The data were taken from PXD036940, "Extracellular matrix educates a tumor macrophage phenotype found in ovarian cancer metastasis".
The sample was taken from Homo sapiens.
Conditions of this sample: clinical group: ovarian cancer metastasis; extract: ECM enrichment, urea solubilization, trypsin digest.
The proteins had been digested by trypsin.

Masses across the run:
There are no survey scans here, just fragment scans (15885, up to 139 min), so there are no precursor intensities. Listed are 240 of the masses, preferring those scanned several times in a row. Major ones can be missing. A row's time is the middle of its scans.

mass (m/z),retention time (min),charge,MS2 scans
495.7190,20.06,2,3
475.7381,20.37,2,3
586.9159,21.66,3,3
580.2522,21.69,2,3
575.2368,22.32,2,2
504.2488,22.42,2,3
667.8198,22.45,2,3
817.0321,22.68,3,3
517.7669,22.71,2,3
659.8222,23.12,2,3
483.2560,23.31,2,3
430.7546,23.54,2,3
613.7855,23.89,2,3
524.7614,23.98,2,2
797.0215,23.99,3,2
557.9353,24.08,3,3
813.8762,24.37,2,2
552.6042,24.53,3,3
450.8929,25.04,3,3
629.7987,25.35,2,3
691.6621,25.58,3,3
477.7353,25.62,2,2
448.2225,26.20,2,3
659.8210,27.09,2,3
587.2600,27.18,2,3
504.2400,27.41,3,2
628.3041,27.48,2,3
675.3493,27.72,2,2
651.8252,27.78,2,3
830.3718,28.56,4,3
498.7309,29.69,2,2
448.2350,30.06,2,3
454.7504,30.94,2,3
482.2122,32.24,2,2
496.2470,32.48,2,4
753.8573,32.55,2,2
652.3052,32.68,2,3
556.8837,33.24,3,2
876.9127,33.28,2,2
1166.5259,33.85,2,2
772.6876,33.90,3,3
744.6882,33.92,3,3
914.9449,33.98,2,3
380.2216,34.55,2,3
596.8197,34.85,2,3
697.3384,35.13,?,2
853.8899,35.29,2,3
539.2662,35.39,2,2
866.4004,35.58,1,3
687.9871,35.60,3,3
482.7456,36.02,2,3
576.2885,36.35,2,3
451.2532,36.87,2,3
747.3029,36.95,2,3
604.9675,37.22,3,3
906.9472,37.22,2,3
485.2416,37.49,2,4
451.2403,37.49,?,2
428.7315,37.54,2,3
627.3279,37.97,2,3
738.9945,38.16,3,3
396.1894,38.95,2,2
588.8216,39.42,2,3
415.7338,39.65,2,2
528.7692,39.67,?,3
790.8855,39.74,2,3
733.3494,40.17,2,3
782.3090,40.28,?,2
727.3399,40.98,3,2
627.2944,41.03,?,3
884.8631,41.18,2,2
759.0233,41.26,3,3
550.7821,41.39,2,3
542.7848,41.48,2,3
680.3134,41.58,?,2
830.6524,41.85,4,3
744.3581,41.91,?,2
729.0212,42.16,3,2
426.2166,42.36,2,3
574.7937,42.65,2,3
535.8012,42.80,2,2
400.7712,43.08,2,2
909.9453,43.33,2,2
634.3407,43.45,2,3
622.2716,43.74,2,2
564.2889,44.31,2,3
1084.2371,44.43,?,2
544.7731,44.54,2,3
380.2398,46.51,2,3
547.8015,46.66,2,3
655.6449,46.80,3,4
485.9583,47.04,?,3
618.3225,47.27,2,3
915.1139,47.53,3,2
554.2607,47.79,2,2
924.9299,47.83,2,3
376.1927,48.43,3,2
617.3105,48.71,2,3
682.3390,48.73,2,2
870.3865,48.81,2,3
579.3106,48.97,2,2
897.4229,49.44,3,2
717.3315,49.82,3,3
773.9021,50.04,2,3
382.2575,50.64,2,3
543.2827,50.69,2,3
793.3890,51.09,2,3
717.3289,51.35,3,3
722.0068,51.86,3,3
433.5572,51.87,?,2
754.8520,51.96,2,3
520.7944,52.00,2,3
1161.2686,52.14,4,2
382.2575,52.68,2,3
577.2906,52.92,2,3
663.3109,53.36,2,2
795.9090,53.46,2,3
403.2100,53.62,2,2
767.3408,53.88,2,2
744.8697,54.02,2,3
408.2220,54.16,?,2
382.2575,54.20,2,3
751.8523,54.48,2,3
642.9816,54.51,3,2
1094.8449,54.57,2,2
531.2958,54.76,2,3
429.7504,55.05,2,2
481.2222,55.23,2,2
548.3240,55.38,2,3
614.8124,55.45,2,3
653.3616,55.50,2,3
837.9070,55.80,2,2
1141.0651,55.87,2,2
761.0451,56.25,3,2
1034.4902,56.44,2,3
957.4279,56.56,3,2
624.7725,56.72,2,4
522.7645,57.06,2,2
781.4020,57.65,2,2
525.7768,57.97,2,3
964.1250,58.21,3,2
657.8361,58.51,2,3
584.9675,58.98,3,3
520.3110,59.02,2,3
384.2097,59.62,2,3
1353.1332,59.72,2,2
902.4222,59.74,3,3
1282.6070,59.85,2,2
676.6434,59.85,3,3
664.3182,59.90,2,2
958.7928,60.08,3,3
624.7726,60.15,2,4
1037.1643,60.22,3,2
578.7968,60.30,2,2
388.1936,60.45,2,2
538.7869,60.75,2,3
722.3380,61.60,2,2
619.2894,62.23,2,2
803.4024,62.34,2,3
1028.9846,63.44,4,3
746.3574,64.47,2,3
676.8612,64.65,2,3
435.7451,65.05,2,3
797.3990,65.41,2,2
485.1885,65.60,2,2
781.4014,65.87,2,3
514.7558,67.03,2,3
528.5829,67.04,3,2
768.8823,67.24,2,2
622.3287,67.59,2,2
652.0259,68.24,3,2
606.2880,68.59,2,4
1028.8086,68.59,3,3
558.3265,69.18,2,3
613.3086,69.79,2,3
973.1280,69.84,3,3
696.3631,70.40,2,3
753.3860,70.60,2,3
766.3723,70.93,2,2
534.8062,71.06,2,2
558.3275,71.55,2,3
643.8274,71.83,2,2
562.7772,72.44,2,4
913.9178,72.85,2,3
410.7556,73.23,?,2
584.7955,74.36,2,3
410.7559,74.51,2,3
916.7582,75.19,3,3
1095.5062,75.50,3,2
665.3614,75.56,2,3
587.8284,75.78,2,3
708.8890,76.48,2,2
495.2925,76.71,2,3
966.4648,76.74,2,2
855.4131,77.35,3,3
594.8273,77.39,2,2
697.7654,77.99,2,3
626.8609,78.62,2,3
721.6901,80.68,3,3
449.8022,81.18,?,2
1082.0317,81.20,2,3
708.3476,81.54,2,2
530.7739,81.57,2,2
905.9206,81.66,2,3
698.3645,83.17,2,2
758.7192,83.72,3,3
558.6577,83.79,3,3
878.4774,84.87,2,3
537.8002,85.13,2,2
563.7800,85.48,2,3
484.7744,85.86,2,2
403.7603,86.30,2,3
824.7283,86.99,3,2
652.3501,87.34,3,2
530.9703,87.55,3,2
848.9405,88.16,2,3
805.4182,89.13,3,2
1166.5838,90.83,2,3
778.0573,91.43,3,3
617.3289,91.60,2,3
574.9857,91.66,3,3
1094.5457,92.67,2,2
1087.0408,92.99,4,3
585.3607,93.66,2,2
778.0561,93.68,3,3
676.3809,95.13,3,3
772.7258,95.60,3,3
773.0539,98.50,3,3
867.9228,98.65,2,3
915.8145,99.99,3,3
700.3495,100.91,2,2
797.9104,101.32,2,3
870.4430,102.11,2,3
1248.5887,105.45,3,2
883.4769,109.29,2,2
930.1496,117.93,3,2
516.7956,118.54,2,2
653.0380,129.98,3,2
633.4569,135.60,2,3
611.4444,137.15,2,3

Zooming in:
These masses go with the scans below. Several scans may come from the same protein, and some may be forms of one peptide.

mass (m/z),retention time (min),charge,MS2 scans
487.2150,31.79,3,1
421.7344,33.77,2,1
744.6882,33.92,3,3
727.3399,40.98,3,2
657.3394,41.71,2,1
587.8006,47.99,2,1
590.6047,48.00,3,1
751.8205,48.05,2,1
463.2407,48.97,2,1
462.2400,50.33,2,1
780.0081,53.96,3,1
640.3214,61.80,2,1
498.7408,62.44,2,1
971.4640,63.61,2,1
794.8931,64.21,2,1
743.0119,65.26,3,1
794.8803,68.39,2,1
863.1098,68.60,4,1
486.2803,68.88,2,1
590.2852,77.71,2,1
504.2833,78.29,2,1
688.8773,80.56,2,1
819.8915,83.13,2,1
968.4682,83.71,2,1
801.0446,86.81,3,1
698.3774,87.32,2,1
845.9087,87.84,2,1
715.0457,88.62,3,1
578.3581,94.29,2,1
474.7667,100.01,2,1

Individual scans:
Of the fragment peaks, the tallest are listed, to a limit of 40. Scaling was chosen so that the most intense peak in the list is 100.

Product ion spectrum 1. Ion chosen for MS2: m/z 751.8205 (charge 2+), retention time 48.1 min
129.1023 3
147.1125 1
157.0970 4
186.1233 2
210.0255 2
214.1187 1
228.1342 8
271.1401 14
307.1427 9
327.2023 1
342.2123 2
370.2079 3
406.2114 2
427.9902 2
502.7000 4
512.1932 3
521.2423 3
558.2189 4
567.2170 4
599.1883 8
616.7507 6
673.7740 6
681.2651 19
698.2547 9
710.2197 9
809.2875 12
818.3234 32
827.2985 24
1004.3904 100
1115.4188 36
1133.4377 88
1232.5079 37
Ions assigned: y1 147.1125, y2 307.1427, y3 406.2114, y4 521.2423, y5 681.2651, y6 818.3234, y8 1004.3904, y8 2+ 502.7000, y9 1133.4377, y9 2+ 567.2170, y10 1232.5079, y10 2+ 616.7507, y11 2+ 673.7740, b1 157.0970, b2 271.1401, b3 370.2079, y9-H2O 1115.4188, y9-H2O 2+ 558.2189, a1 129.1023, a3 342.2123, internal-NV-CO 186.1233, internal-NV 214.1187, internal-HC[Carbamidomethyl]DV 512.1932
Putative peptide: [Carbamyl]-LNVEGEHC[Carbamidomethyl]DVC[Carbamidomethyl]K
Confidence: moderate
Protein: Laminin subunit beta-1 (LAMB1, P07942), if the peptide is right

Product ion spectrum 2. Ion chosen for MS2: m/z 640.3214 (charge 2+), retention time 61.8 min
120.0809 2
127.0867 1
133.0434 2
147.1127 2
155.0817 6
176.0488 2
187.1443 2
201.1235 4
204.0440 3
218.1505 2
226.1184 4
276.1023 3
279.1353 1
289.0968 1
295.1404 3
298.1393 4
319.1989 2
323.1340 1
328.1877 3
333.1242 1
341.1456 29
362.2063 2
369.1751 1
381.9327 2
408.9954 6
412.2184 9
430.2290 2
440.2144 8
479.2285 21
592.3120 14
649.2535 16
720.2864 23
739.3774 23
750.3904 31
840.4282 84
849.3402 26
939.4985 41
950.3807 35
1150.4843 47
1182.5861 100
Ions assigned: y1 147.1127, y2 218.1505, y3 319.1989, y4 479.2285, y5 592.3120, y6 739.3774, y7 840.4282, y8 939.4985, y11 1182.5861, b2 155.0817, b3 226.1184, b4 341.1456, b5 440.2144, y2-NH3 201.1235, b4-H2O 323.1340, a2 127.0867, a5 412.2184, internal-C[Carbamidomethyl]TA 333.1242, internal-TFI 362.2063, imm. F 120.0809, imm. C(cam) 133.0434
Putative peptide: PGADVTFIC[Carbamidomethyl]TAK
Confidence: very high
Protein: Basement membrane-specific heparan sulfate proteoglycan core protein (HSPG2, P98160)

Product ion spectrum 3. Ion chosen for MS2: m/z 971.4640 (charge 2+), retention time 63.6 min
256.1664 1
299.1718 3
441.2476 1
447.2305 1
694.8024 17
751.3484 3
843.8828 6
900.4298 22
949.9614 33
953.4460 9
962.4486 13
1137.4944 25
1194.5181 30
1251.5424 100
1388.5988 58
Ions assigned: y4 447.2305, y11 1137.4944, y12 1194.5181, y13 1251.5424, y14 1388.5988, y14 2+ 694.8024, y15 2+ 751.3484, y17 2+ 843.8828, y18 2+ 900.4298, b2 256.1664, b4 441.2476, prec-H2O 2+ 962.4486, internal-LGQ 299.1718
Putative peptide: [Carbamyl]-VLGQLHGGPSSC[Carbamidomethyl]SATGTNR
Confidence: very low
Protein: Protease 1 (P15636, Achromobacter lyticus), a common contaminant, if the peptide is right

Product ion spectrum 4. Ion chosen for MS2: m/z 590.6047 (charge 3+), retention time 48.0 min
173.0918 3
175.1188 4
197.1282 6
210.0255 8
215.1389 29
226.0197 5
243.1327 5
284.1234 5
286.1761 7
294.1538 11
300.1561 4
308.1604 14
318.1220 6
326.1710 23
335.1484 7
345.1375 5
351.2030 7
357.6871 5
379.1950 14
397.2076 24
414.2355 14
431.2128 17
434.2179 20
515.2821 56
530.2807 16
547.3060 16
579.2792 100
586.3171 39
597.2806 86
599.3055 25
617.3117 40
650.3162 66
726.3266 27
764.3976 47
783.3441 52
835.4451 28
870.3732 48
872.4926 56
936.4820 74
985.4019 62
Ions assigned: y1 175.1188, y2 335.1484, y3 434.2179, y4 597.2806, y5 726.3266, y6 783.3441, y7 870.3732, y8 985.4019, b2 294.1538, b3 431.2128, b4 530.2807, b5 617.3117, b6 2+ 357.6871, y2-NH3 318.1220, b5-H2O 599.3055, b5-H2O 2+ 300.1561, internal-PAD 284.1234
Putative peptide: [Carbamyl]-LHHVSPADSGEYVC[Carbamidomethyl]R
Confidence: high
Protein: Basement membrane-specific heparan sulfate proteoglycan core protein (HSPG2, P98160)

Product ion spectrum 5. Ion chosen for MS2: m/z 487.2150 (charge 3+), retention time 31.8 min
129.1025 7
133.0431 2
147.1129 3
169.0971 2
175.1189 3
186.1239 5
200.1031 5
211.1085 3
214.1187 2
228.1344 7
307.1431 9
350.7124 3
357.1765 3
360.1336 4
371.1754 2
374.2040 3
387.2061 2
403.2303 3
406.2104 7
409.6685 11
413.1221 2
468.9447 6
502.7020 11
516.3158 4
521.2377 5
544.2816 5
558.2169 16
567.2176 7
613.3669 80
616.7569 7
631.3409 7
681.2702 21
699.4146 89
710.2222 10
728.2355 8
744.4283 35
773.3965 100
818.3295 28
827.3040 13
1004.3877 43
Ions assigned: y1 147.1129, y2 307.1431, y3 406.2104, y4 521.2377, y5 681.2702, y6 818.3295, y6 2+ 409.6685, y8 1004.3877, y8 2+ 502.7020, y9 2+ 567.2176, y10 2+ 616.7569, b2 228.1344, y1-H2O 129.1025, y9-H2O 2+ 558.2169, b2-NH3 211.1085, internal-HC[Carbamidomethyl]D 413.1221, imm. C(cam) 133.0431
Putative peptide: LNVEGEHC[Carbamidomethyl]DVC[Carbamidomethyl]K
Confidence: very high
Protein: Laminin subunit beta-1 (LAMB1, P07942)

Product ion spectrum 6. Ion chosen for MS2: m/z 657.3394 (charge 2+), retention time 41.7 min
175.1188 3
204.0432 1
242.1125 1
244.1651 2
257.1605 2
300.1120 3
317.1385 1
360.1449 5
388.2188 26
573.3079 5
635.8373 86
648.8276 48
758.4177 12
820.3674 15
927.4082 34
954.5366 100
Ions assigned: y1 175.1188, y6 758.4177, y8 954.5366, b1 204.0432, b2 360.1449, b7 927.4082, y2-NH3 257.1605, prec-NH3 2+ 648.8276
Putative peptide: [Carbamyl]-C[Carbamidomethyl]RPVNQEIVR
Confidence: high
Protein: Basement membrane-specific heparan sulfate proteoglycan core protein (HSPG2, P98160)

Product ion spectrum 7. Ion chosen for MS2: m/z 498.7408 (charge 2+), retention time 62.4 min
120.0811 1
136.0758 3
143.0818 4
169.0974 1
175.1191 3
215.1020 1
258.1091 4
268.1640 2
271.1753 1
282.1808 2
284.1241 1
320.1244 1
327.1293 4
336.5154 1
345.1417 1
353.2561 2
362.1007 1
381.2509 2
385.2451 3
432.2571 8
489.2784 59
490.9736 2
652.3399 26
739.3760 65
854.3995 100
Ions assigned: y1 175.1191, y4 432.2571, y5 489.2784, y6 652.3399, y7 739.3760, y8 854.3995, b1 143.0818, b2 258.1091, b3 345.1417, y2-NH3 271.1753, b3-H2O 327.1293, imm. Y 136.0758
Putative peptide: [Carbamyl]-VDSYGGSLR
Confidence: moderate
Protein: Basement membrane-specific heparan sulfate proteoglycan core protein (HSPG2, P98160), if the peptide is right

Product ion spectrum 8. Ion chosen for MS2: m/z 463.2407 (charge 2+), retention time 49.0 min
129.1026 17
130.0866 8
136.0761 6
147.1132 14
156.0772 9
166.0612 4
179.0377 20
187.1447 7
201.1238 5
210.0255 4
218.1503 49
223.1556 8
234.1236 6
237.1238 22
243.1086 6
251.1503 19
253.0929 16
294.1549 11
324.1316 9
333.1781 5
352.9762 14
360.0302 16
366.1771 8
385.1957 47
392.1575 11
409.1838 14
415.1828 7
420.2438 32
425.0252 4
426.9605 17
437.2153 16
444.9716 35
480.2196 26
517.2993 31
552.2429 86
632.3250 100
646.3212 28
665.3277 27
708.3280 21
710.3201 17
Ions assigned: y1 147.1132, y2 218.1503, y3 333.1781, y5 517.2993, y6 632.3250, y7 2+ 385.1957, b2 294.1549, b3 409.1838, b4 480.2196, b6 708.3280, y1-NH3 130.0866, y2-NH3 201.1238, a1 129.1026, internal-HD 253.0929, internal-HDA 324.1316, internal-DALD 415.1828, internal-HDAL 437.2153
Putative peptide: [Carbamyl]-LHDALDAK
Confidence: high
Protein: Fumarate hydratase, mitochondrial (FH, P07954)

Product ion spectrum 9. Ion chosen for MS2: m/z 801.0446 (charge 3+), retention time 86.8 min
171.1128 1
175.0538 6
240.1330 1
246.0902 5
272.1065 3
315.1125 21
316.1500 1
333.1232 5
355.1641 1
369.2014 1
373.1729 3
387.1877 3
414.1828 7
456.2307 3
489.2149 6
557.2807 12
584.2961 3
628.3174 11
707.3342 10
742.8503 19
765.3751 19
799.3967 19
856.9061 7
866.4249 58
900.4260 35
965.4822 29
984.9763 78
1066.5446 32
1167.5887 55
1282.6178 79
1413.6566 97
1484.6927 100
Ions assigned: y3 369.2014, y4 456.2307, y5 557.2807, y6 628.3174, y7 765.3751, y8 866.4249, y9 965.4822, y10 1066.5446, y11 1167.5887, y11 2+ 584.2961, y12 1282.6178, y13 1413.6566, y13 2+ 707.3342, y14 1484.6927, y14 2+ 742.8503, y15 2+ 799.3967, y16 2+ 856.9061, y17 2+ 900.4260, b1 175.0538, b2 246.0902, b3 333.1232, b5 489.2149, b3-H2O 315.1125, b4-H2O 414.1828, internal-GL 171.1128, internal-LSD 316.1500, internal-GLSD 373.1729, internal-SDIA 387.1877
Putative peptide: [Carbamyl]-MASVGLSDIAMDTTVTHATSHGR
Confidence: high
Protein: Basement membrane-specific heparan sulfate proteoglycan core protein (HSPG2, P98160)

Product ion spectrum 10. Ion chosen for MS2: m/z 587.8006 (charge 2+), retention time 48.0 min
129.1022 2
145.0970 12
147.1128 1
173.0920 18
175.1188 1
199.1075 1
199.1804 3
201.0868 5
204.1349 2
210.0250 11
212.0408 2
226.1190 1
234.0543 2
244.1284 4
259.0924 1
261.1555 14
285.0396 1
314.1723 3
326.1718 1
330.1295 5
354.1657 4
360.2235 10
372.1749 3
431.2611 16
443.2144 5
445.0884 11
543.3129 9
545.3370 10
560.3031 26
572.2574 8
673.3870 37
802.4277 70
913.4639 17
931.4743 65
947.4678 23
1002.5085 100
Ions assigned: y1 147.1128, y2 204.1349, y3 261.1555, y4 360.2235, y5 431.2611, y6 560.3031, y7 673.3870, y8 802.4277, y9 931.4743, y10 1002.5085, b2 173.0920, b3 244.1284, y1-H2O 129.1022, y9-H2O 913.4639, b3-H2O 226.1190, a2 145.0970, internal-AE 201.0868, internal-EE 259.0924, internal-IEA 314.1723, internal-AEE 330.1295, internal-EEI-H2O 354.1657, internal-EEI 372.1749, internal-AEEI 443.2144
Putative peptide: TAAEEIEAVGGK
Confidence: very high
Protein: Hydroxysteroid dehydrogenase-like protein 2 (HSDL2, Q6YN16)

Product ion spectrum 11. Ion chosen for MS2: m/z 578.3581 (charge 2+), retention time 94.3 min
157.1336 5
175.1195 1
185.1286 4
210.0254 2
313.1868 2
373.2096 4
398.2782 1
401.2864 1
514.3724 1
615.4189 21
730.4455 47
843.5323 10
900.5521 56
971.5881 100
Ions assigned: y1 175.1195, y3 401.2864, y4 514.3724, y5 615.4189, y6 730.4455, y7 843.5323, y8 900.5521, y9 971.5881, b2 185.1286, b4 313.1868, a2 157.1336
Putative peptide: ALAGIDTLLIR
Confidence: very high
Protein: Basement membrane-specific heparan sulfate proteoglycan core protein (HSPG2, P98160)

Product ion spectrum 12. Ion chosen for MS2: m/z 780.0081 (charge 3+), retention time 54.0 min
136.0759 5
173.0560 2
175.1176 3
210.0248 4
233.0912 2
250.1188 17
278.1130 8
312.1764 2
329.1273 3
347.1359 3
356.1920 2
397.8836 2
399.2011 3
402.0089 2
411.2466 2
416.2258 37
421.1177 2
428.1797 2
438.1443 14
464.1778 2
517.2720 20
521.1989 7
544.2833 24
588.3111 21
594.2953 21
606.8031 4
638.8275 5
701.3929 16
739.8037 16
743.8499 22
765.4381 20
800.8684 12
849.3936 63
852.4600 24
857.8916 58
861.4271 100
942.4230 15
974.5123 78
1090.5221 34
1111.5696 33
Ions assigned: y1 175.1176, y4 416.2258, y5 517.2720, y6 588.3111, y7 701.3929, y8 861.4271, y9 974.5123, y10 1111.5696, y11 2+ 606.8031, y14 2+ 743.8499, y15 2+ 800.8684, y16 2+ 857.8916, b2 278.1130, b3 438.1443, y4-NH3 399.2011, y18-NH3 2+ 942.4230, b3-NH3 421.1177, a2 250.1188, internal-C[Carbamidomethyl]SV-H2O 329.1273, internal-C[Carbamidomethyl]SV 347.1359, imm. Y 136.0759
Putative peptide: NYC[Carbamidomethyl]SVNNGGC[Carbamidomethyl]THLC[Carbamidomethyl]LATPGSR
Confidence: very high
Protein: Nidogen-1 (NID1, P14543)

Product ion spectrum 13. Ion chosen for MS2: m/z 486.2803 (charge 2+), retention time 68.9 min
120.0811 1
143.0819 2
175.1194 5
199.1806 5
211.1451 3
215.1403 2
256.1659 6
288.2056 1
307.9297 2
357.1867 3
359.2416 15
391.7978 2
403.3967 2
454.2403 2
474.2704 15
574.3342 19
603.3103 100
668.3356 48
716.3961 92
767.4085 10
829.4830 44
Ions assigned: y1 175.1194, y2 288.2056, y3 359.2416, y4 474.2704, y5 603.3103, y6 716.3961, y7 829.4830, b2 143.0819, b3 256.1659
Putative peptide: AALLEDALR
Confidence: very high
Protein: Multimerin-2 (MMRN2, Q9H8L6)

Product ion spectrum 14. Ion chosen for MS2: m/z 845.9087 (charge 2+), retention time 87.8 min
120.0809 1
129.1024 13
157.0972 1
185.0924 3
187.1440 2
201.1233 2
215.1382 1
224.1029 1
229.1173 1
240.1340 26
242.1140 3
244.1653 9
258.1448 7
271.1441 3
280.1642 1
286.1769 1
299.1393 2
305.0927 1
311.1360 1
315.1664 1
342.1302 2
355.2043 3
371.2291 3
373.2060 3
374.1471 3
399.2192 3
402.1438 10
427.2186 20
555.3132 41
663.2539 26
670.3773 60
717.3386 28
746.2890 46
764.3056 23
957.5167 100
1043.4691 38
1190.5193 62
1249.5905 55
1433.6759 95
Ions assigned: y2 244.1653, y3 373.2060, y6 670.3773, y11 1249.5905, y13 1433.6759, y13 2+ 717.3386, b2 258.1448, y5-H2O 555.3132, b2-H2O 240.1340, internal-PS-CO 157.0972, internal-PS 185.0924, internal-SI 201.1233, internal-PSG-H2O 224.1029, internal-PSG 242.1140, internal-SGC[Carbamidomethyl] 305.0927, internal-IEK 371.2291, internal-PSGC[Carbamidomethyl] 402.1438, internal-PSIE 427.2186, internal-PSGC[Carbamidomethyl]FN 663.2539, imm. F 120.0809
Putative peptide: [Carbamyl]-TLPSGC[Carbamidomethyl]FNTPSIEKP
Confidence: very low
Protein: Laminin subunit gamma-1 (LAMC1, P11047), if the peptide is right

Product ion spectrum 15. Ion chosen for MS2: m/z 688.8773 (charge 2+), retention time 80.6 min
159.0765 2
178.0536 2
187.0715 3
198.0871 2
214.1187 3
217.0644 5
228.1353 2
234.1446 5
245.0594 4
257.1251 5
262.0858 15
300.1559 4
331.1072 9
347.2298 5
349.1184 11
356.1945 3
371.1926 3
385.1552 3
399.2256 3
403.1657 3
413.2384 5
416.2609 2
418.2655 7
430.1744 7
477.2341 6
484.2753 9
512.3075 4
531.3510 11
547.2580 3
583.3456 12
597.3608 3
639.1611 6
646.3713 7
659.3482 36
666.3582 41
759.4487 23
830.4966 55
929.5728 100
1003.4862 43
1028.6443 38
Ions assigned: y2 234.1446, y3 347.2298, y4 418.2655, y5 531.3510, y6 646.3713, y7 759.4487, y8 830.4966, y9 929.5728, y10 1028.6443, b2 262.0858, b3 349.1184, b5 547.2580, b2-CH4SO 198.0871, b2-NH3 245.0594, b3-H2O 331.1072, b4-H2O 430.1744, internal-ALD 300.1559, internal-VALD 399.2256, internal-ALDL 413.2384
Putative peptide: M[Oxidation]NSVVALDLAISK
Confidence: very high
Protein: Nidogen-1 (NID1, P14543)

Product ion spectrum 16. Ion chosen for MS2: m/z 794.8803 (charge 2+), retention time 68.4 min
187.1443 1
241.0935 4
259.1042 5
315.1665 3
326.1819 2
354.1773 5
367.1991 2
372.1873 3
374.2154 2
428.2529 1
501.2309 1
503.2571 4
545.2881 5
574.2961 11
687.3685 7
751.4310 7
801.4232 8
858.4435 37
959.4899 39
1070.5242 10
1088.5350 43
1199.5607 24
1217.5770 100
Ions assigned: y3 374.2154, y4 503.2571, y5 574.2961, y7 801.4232, y8 858.4435, y9 959.4899, y10 1088.5350, y11 1217.5770, b2 259.1042, b3 372.1873, b4 501.2309, y10-H2O 1070.5242, y11-H2O 1199.5607, b2-H2O 241.0935, b3-H2O 354.1773
Putative peptide: [Carbamyl]-NTIEETGNLAEQAR
Confidence: high
Protein: Laminin subunit gamma-1 (LAMC1, P11047)

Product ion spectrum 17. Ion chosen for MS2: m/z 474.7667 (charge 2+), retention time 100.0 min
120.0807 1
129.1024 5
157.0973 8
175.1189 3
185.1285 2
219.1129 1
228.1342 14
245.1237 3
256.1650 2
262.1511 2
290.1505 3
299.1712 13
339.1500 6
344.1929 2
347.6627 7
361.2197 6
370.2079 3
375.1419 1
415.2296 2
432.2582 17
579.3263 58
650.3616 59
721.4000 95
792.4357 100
Ions assigned: y1 175.1189, y2 262.1511, y3 361.2197, y4 432.2582, y5 579.3263, y6 650.3616, y7 721.4000, y8 792.4357, b1 157.0973, b2 228.1342, b3 299.1712, b4 370.2079, y2-NH3 245.1237, y3-NH3 344.1929, y4-NH3 415.2296, a1 129.1024, internal-AF 219.1129, internal-AAF 290.1505, imm. F 120.0807
Putative peptide: [Carbamyl]-LAAAFAVSR
Confidence: high
Protein: Trifunctional enzyme subunit beta, mitochondrial (HADHB, P55084)

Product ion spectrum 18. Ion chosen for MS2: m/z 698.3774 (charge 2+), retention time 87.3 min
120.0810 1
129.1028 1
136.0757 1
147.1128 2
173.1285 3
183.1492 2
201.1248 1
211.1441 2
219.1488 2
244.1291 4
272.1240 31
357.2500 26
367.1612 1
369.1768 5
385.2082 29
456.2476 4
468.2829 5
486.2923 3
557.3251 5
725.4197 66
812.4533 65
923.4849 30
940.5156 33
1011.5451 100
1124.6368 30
Ions assigned: y1 147.1128, y3 357.2500, y4 486.2923, y5 557.3251, y7 725.4197, y8 812.4533, y9 940.5156, y10 1011.5451, y11 1124.6368, b2 272.1240, b3 385.2082, b4 456.2476, y1-H2O 129.1028, y4-H2O 468.2829, y9-NH3 923.4849, a2 244.1291, internal-PL-CO 183.1492, internal-PL 211.1441, internal-PAAE 369.1768
Putative peptide: [Carbamyl]-DILAQSPAAEPLK
Confidence: moderate
Protein: Laminin subunit beta-1 (LAMB1, P07942), if the peptide is right

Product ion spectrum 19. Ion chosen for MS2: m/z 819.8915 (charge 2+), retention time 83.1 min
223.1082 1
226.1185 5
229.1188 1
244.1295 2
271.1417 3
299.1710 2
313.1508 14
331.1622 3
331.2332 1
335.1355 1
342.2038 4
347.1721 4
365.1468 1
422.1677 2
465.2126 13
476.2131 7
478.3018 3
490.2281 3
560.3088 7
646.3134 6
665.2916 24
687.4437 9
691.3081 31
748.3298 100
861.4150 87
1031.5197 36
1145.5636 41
Ions assigned: y4 465.2126, y6 691.3081, y7 748.3298, y8 861.4150, y10 1031.5197, y11 1145.5636, b2 244.1295, b3 331.1622, b6 665.2916, b2-H2O 226.1185, b3-H2O 313.1508, b4-H2O 476.2131, internal-YNG 335.1355, internal-SYN 365.1468, internal-SYNG 422.1677
Putative peptide: [Carbamyl]-TVSYNGILGPEC[Carbamidomethyl]GTK
Confidence: high
Protein: Protein-glutamine gamma-glutamyltransferase 2 (TGM2, P21980)

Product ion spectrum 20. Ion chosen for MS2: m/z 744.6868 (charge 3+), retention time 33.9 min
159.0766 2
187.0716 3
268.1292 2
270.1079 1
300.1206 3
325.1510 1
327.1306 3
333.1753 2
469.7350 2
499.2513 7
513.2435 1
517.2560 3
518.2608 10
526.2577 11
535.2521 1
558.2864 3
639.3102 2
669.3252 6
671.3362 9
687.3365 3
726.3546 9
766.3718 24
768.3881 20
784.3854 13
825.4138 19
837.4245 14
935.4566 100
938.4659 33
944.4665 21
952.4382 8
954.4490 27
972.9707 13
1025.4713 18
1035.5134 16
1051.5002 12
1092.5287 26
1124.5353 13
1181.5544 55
Ions assigned: y3 333.1753, y6 558.2864, y7 671.3362, y8 768.3881, y9 825.4138, y10 938.4659, y10 2+ 469.7350, y11 1051.5002, y11 2+ 526.2577, y20 2+ 944.4665, y21 2+ 972.9707, b2 187.0716, b8 726.3546, b11 1025.4713, b11 2+ 513.2435, b12 1124.5353, b13 1181.5544, y11-H2O 2+ 517.2560, y20-H2O 2+ 935.4566, b3-H2O 270.1079, b4-H2O 327.1306, a2 159.0766, internal-P[Oxidation]GP 268.1292, internal-P[Oxidation]GE 300.1206, internal-GPP[Oxidation]G 325.1510, internal-P[Oxidation]GPP[Oxidation]GP 535.2521
Putative peptide: GETGPAGRP[Oxidation]GEVGP[Oxidation]P[Oxidation]GPP[Oxidation]GPAGEK
Confidence: low
Not ruled out: GETGPAGRP[Oxidation]GEVGP[Oxidation]P[Oxidation]GPPGP[Oxidation]AGEK (very low)
The peaks do not settle the modification site.
Protein: Collagen alpha-1(I) chain (COL1A1, P02452), if the peptide is right

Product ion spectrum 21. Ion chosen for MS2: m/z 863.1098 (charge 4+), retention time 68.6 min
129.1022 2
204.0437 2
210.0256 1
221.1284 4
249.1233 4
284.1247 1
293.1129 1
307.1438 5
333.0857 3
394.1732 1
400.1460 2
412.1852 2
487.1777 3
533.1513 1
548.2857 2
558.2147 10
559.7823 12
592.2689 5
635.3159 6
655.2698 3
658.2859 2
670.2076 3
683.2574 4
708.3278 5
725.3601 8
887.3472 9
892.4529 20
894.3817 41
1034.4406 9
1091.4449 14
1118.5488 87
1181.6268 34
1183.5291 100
Ions assigned: y2 307.1438, y4 548.2857, y5 635.3159, y8 892.4529, y10 1118.5488, y10 2+ 559.7823, y12 2+ 708.3278, y15 2+ 894.3817, b1 204.0437, b2 333.0857, b5 683.2574, b7 887.3472, b9 1091.4449, y1-H2O 129.1022, internal-GPE 284.1247, internal-PC[Carbamidomethyl]DC[Carbamidomethyl] 533.1513, internal-PC[Carbamidomethyl]DC[Carbamidomethyl]H 670.2076
Putative peptide: [Carbamyl]-C[Carbamidomethyl]EVNHFGFGPEGC[Carbamidomethyl]KPC[Carbamidomethyl]DC[Carbamidomethyl]HPEGSLSLQC[Carbamidomethyl]K
Confidence: low
Protein: Laminin subunit gamma-1 (LAMC1, P11047), if the peptide is right

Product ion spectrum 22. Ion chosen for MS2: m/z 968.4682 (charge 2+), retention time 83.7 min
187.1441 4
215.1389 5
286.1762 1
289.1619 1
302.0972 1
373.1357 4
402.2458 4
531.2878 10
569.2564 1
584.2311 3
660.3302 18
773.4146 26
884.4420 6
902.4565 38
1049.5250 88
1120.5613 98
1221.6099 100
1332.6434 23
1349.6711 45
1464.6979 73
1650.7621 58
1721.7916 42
Ions assigned: y2 289.1619, y3 402.2458, y4 531.2878, y5 660.3302, y6 773.4146, y7 902.4565, y8 1049.5250, y9 1120.5613, y10 1221.6099, y11 1349.6711, y12 1464.6979, y14 1650.7621, y15 1721.7916, b2 215.1389, b3 286.1762, y7-H2O 884.4420, y11-NH3 1332.6434, b6-H2O 569.2564, a2 187.1441, internal-GEN[Deamidated] 302.0972, internal-EN[Deamidated]Q 373.1357
Putative peptide: TLAGEN[Deamidated]QTAFEIEELNR
Confidence: very high
Protein: Laminin subunit gamma-1 (LAMC1, P11047)

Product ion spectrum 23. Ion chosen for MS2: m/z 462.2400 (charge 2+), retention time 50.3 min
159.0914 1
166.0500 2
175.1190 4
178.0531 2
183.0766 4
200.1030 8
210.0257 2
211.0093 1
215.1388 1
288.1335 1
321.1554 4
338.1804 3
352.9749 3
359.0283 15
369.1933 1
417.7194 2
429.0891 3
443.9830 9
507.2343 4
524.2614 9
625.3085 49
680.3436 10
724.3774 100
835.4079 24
Ions assigned: y1 175.1190, y2 338.1804, y3 524.2614, y4 625.3085, y5 724.3774, b2 200.1030, y2-NH3 321.1554, y3-NH3 507.2343, y6-NH3 835.4079, y6-H2O 2+ 417.7194, b2-NH3 183.0766, internal-TW 288.1335, imm. W 159.0914
Putative peptide: AQVTWYR
Confidence: very high
Protein: Basement membrane-specific heparan sulfate proteoglycan core protein (HSPG2, P98160)

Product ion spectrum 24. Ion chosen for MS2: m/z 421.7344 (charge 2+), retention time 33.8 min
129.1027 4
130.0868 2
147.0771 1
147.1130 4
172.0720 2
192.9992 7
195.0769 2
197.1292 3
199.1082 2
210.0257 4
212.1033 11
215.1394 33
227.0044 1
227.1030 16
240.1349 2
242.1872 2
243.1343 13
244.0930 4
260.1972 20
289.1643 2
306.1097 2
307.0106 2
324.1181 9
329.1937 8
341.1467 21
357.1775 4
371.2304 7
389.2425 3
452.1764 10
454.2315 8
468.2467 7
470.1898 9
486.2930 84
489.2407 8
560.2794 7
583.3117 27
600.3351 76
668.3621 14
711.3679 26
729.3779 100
Ions assigned: y1 147.1130, y2 260.1972, y3 389.2425, y4 486.2930, y5 600.3351, y6 729.3779, b2 243.1343, b3 357.1775, b4 454.2315, y1-H2O 129.1027, y1-NH3 130.0868, y2-H2O 242.1872, y3-H2O 371.2304, y5-NH3 583.3117, y6-H2O 711.3679, a2 215.1394, internal-PE-CO 199.1082, internal-NP 212.1033, internal-PE 227.1030, internal-EN 244.0930, internal-ENP 341.1467, internal-ENPE 470.1898
Putative peptide: LENPEIK
Confidence: very high
Protein: Protein-glutamine gamma-glutamyltransferase 2 (TGM2, P21980)

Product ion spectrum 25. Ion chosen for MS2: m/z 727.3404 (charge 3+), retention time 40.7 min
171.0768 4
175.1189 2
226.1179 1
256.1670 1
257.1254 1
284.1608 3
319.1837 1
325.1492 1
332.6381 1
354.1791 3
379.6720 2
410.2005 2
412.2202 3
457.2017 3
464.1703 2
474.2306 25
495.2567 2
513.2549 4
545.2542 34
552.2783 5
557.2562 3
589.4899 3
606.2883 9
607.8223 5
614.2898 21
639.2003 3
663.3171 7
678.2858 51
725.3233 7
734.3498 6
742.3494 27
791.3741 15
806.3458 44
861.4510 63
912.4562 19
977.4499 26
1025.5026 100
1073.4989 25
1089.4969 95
Ions assigned: y1 175.1189, y4 474.2306, y6 678.2858, y7 806.3458, y10 1089.4969, y10 2+ 545.2542, b4 257.1254, b5 354.1791, b9 734.3498, b10 791.3741, y4-NH3 457.2017, y6-CH4SO 614.2898, y7-CH4SO 742.3494, y9-CH4SO 912.4562, y10-CH4SO 1025.5026, y10-CH4SO 2+ 513.2549, b14-H2O 1073.4989, internal-P[Oxidation]G 171.0768, internal-AGP 226.1179, internal-P[Oxidation]GL 284.1608, internal-GPP[Oxidation]G 325.1492, internal-PP[Oxidation]GAA 410.2005, internal-P[Oxidation]GLQ 412.2202
Putative peptide: GAAGPP[Oxidation]GPP[Oxidation]GAAGTP[Oxidation]GLQGM[Oxidation]P[Oxidation]GER
Confidence: very low
Protein: Collagen alpha-1(III) chain (COL3A1, P02461), if the peptide is right

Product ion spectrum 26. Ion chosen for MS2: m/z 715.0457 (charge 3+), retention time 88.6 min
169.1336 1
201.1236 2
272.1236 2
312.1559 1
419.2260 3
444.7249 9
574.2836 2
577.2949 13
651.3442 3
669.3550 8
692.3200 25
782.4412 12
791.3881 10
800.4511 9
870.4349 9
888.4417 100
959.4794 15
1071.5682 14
Ions assigned: y4 419.2260, y6 577.2949, y7 692.3200, y8 791.3881, y9 888.4417, y9 2+ 444.7249, y10 959.4794, b2 201.1236, b6 574.2836, b8 800.4511, b11 1071.5682, y9-H2O 870.4349, b7-H2O 669.3550, b8-H2O 782.4412, internal-VGD 272.1236, internal-PVN[Deamidated] 312.1559
Putative peptide: SLTQGSLIVGDLAPVN[Deamidated]GTSQGK
Confidence: high
Protein: Basement membrane-specific heparan sulfate proteoglycan core protein (HSPG2, P98160)

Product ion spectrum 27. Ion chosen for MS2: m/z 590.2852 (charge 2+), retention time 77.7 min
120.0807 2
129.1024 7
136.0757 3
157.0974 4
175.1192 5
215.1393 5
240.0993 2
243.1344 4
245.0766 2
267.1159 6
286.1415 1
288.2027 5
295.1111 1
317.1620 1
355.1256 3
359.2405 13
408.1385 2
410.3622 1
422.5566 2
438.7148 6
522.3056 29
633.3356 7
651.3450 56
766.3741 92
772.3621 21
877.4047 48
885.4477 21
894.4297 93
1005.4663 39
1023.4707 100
Ions assigned: y1 175.1192, y2 288.2027, y3 359.2405, y4 522.3056, y5 651.3450, y6 766.3741, y7 894.4297, y8 1023.4707, b1 157.0974, b2 286.1415, b8 1005.4663, y5-H2O 633.3356, y7-NH3 877.4047, y7-H2O 2+ 438.7148, a1 129.1024, internal-DE 245.0766, internal-DEY 408.1385, imm. Y 136.0757
Putative peptide: [Carbamyl]-LEQDEYALR
Confidence: high
Protein: Trifunctional enzyme subunit beta, mitochondrial (HADHB, P55084)

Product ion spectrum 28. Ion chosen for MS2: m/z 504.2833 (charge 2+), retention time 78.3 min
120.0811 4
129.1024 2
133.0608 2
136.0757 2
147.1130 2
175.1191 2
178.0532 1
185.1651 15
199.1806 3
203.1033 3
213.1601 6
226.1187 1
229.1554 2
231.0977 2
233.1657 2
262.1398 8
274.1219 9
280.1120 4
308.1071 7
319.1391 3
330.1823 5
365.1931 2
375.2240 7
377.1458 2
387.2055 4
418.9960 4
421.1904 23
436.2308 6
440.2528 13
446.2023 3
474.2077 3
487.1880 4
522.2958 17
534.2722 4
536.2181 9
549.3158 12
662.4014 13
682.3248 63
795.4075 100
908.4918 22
Ions assigned: y1 147.1130, y2 262.1398, y3 375.2240, y4 522.2958, y5 682.3248, y6 795.4075, y7 908.4918, b2 213.1601, y1-H2O 129.1024, a2 185.1651, internal-IC[Carbamidomethyl] 274.1219, internal-C[Carbamidomethyl]F-CO 280.1120, internal-C[Carbamidomethyl]F 308.1071, internal-LIC[Carbamidomethyl] 387.2055, internal-IC[Carbamidomethyl]F 421.1904, internal-LIC[Carbamidomethyl]F 534.2722, internal-C[Carbamidomethyl]FID 536.2181, imm. F 120.0811
Putative peptide: VLIC[Carbamidomethyl]FIDK
Confidence: very high
Protein: HLA class II histocompatibility antigen, DR alpha chain (HLA-DRA, P01903)

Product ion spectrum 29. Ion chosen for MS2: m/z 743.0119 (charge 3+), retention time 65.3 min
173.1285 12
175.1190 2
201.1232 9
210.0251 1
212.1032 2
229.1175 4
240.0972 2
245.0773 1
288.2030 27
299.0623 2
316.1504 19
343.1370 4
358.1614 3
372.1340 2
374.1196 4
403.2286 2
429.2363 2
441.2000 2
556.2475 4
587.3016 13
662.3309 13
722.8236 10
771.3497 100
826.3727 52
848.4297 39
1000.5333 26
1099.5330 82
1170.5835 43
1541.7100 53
Ions assigned: y1 175.1190, y2 288.2030, y3 403.2286, y5 662.3309, y7 848.4297, y10 1099.5330, y13 2+ 722.8236, y14 1541.7100, y14 2+ 771.3497, b2 201.1232, b3 316.1504, b4 429.2363, y15-H2O 2+ 826.3727, a2 173.1285, internal-PN 212.1032, internal-ID 229.1175, internal-DLE 358.1614, internal-PNC[Carbamidomethyl] 372.1340
Putative peptide: SIDLEQPNC[Carbamidomethyl]AGGHSVC[Carbamidomethyl]VDLR
Confidence: very high
Protein: Integrin alpha-7 (ITGA7, Q13683)

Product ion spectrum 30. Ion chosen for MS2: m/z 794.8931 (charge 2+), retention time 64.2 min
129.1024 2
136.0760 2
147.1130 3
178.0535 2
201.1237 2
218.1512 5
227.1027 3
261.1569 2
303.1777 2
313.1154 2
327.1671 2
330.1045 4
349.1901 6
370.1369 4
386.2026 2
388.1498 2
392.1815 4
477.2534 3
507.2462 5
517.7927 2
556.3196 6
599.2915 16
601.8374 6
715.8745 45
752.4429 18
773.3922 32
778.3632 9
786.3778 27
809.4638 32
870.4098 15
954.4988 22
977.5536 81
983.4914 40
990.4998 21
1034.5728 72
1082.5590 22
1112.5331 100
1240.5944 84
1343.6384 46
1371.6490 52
Ions assigned: y1 147.1130, y2 218.1512, y3 349.1901, y4 477.2534, y9 990.4998, y13 2+ 715.8745, b3 330.1045, b5 599.2915, b8 870.4098, b9 983.4914, b10 1112.5331, b11 1240.5944, b12 1371.6490, y1-H2O 129.1024, y2-NH3 201.1237, a12 1343.6384, prec-NH3 2+ 786.3778
Putative peptide: [Carbamyl]-DNGIRPSSLEQMAK
Confidence: high
Protein: Trifunctional enzyme subunit beta, mitochondrial (HADHB, P55084)

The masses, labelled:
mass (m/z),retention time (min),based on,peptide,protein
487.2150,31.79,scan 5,LNVEGEHC[Carbamidomethyl]DVC[Carbamidomethyl]K,LAMB1
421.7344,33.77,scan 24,LENPEIK,TGM2
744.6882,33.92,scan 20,GETGPAGRP[Oxidation]GEVGP[Oxidation]P[Oxidation]GPP[Oxidation]GPAGEK (uncertain),"COL1A1, if the peptide is right"
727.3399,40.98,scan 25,GAAGPP[Oxidation]GPP[Oxidation]GAAGTP[Oxidation]GLQGM[Oxidation]P[Oxidation]GER (only a guess),"COL3A1, if the peptide is right"
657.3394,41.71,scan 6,[Carbamyl]-C[Carbamidomethyl]RPVNQEIVR,HSPG2
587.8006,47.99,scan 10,TAAEEIEAVGGK,HSDL2
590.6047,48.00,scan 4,[Carbamyl]-LHHVSPADSGEYVC[Carbamidomethyl]R,HSPG2
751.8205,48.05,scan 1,[Carbamyl]-LNVEGEHC[Carbamidomethyl]DVC[Carbamidomethyl]K (uncertain),"LAMB1, if the peptide is right"
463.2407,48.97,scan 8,[Carbamyl]-LHDALDAK,FH
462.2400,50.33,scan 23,AQVTWYR,HSPG2
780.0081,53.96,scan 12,NYC[Carbamidomethyl]SVNNGGC[Carbamidomethyl]THLC[Carbamidomethyl]LATPGSR,NID1
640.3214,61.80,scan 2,PGADVTFIC[Carbamidomethyl]TAK,HSPG2
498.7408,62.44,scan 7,[Carbamyl]-VDSYGGSLR (uncertain),"HSPG2, if the peptide is right"
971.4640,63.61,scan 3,[Carbamyl]-VLGQLHGGPSSC[Carbamidomethyl]SATGTNR (only a guess),"Protease 1 (P15636) of Achromobacter lyticus, a contaminant, if the peptide is right"
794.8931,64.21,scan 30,[Carbamyl]-DNGIRPSSLEQMAK,HADHB
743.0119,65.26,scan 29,SIDLEQPNC[Carbamidomethyl]AGGHSVC[Carbamidomethyl]VDLR,ITGA7
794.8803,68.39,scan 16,[Carbamyl]-NTIEETGNLAEQAR,LAMC1
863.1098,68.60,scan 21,[Carbamyl]-C[Carbamidomethyl]EVNHFGFGPEGC[Carbamidomethyl]KPC[Carbamidomethyl]DC[Carbamidomethyl]HPEGSLSLQC[Carbamidomethyl]K (only a guess),"LAMC1, if the peptide is right"
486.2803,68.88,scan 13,AALLEDALR,MMRN2
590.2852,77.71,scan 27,[Carbamyl]-LEQDEYALR,HADHB
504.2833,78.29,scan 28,VLIC[Carbamidomethyl]FIDK,HLA-DRA
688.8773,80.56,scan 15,M[Oxidation]NSVVALDLAISK,NID1
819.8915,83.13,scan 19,[Carbamyl]-TVSYNGILGPEC[Carbamidomethyl]GTK,TGM2
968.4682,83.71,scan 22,TLAGEN[Deamidated]QTAFEIEELNR,LAMC1
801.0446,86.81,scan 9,[Carbamyl]-MASVGLSDIAMDTTVTHATSHGR,HSPG2
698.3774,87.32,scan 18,[Carbamyl]-DILAQSPAAEPLK (uncertain),"LAMB1, if the peptide is right"
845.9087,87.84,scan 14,[Carbamyl]-TLPSGC[Carbamidomethyl]FNTPSIEKP (only a guess),"LAMC1, if the peptide is right"
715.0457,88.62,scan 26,SLTQGSLIVGDLAPVN[Deamidated]GTSQGK,HSPG2
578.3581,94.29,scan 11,ALAGIDTLLIR,HSPG2
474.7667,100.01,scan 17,[Carbamyl]-LAAAFAVSR,HADHB

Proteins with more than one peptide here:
- Scans 2, 4, 6, 9, 11, 23 and 26: 7 peptides of Basement membrane-specific heparan sulfate proteoglycan core protein (HSPG2, P98160). These scans cover residues 702-724, 869-878, 1080-1090, 1785-1796, 2080-2086, 2780-2794 and 3765-3786 of its 4391 residues. Scan 7 may belong here too.
- Scans 12 and 15: 2 peptides of Nidogen-1 (NID1, P14543). These scans cover residues 1170-1182 and 1210-1230 of its 1247 residues.
- Scans 16 and 22: 2 peptides of Laminin subunit gamma-1 (LAMC1, P11047). These scans cover residues 1122-1135 and 1218-1234 of its 1609 residues. Scans 14 and 21 may belong here too.
- Scans 17, 27 and 30: 3 peptides of Trifunctional enzyme subunit beta, mitochondrial (HADHB, P55084). These scans cover residues 230-247 and 278-291 of its 474 residues.
- Scans 19 and 24: 2 peptides of Protein-glutamine gamma-glutamyltransferase 2 (TGM2, P21980). These scans cover residues 513-527 and 584-590 of its 687 residues.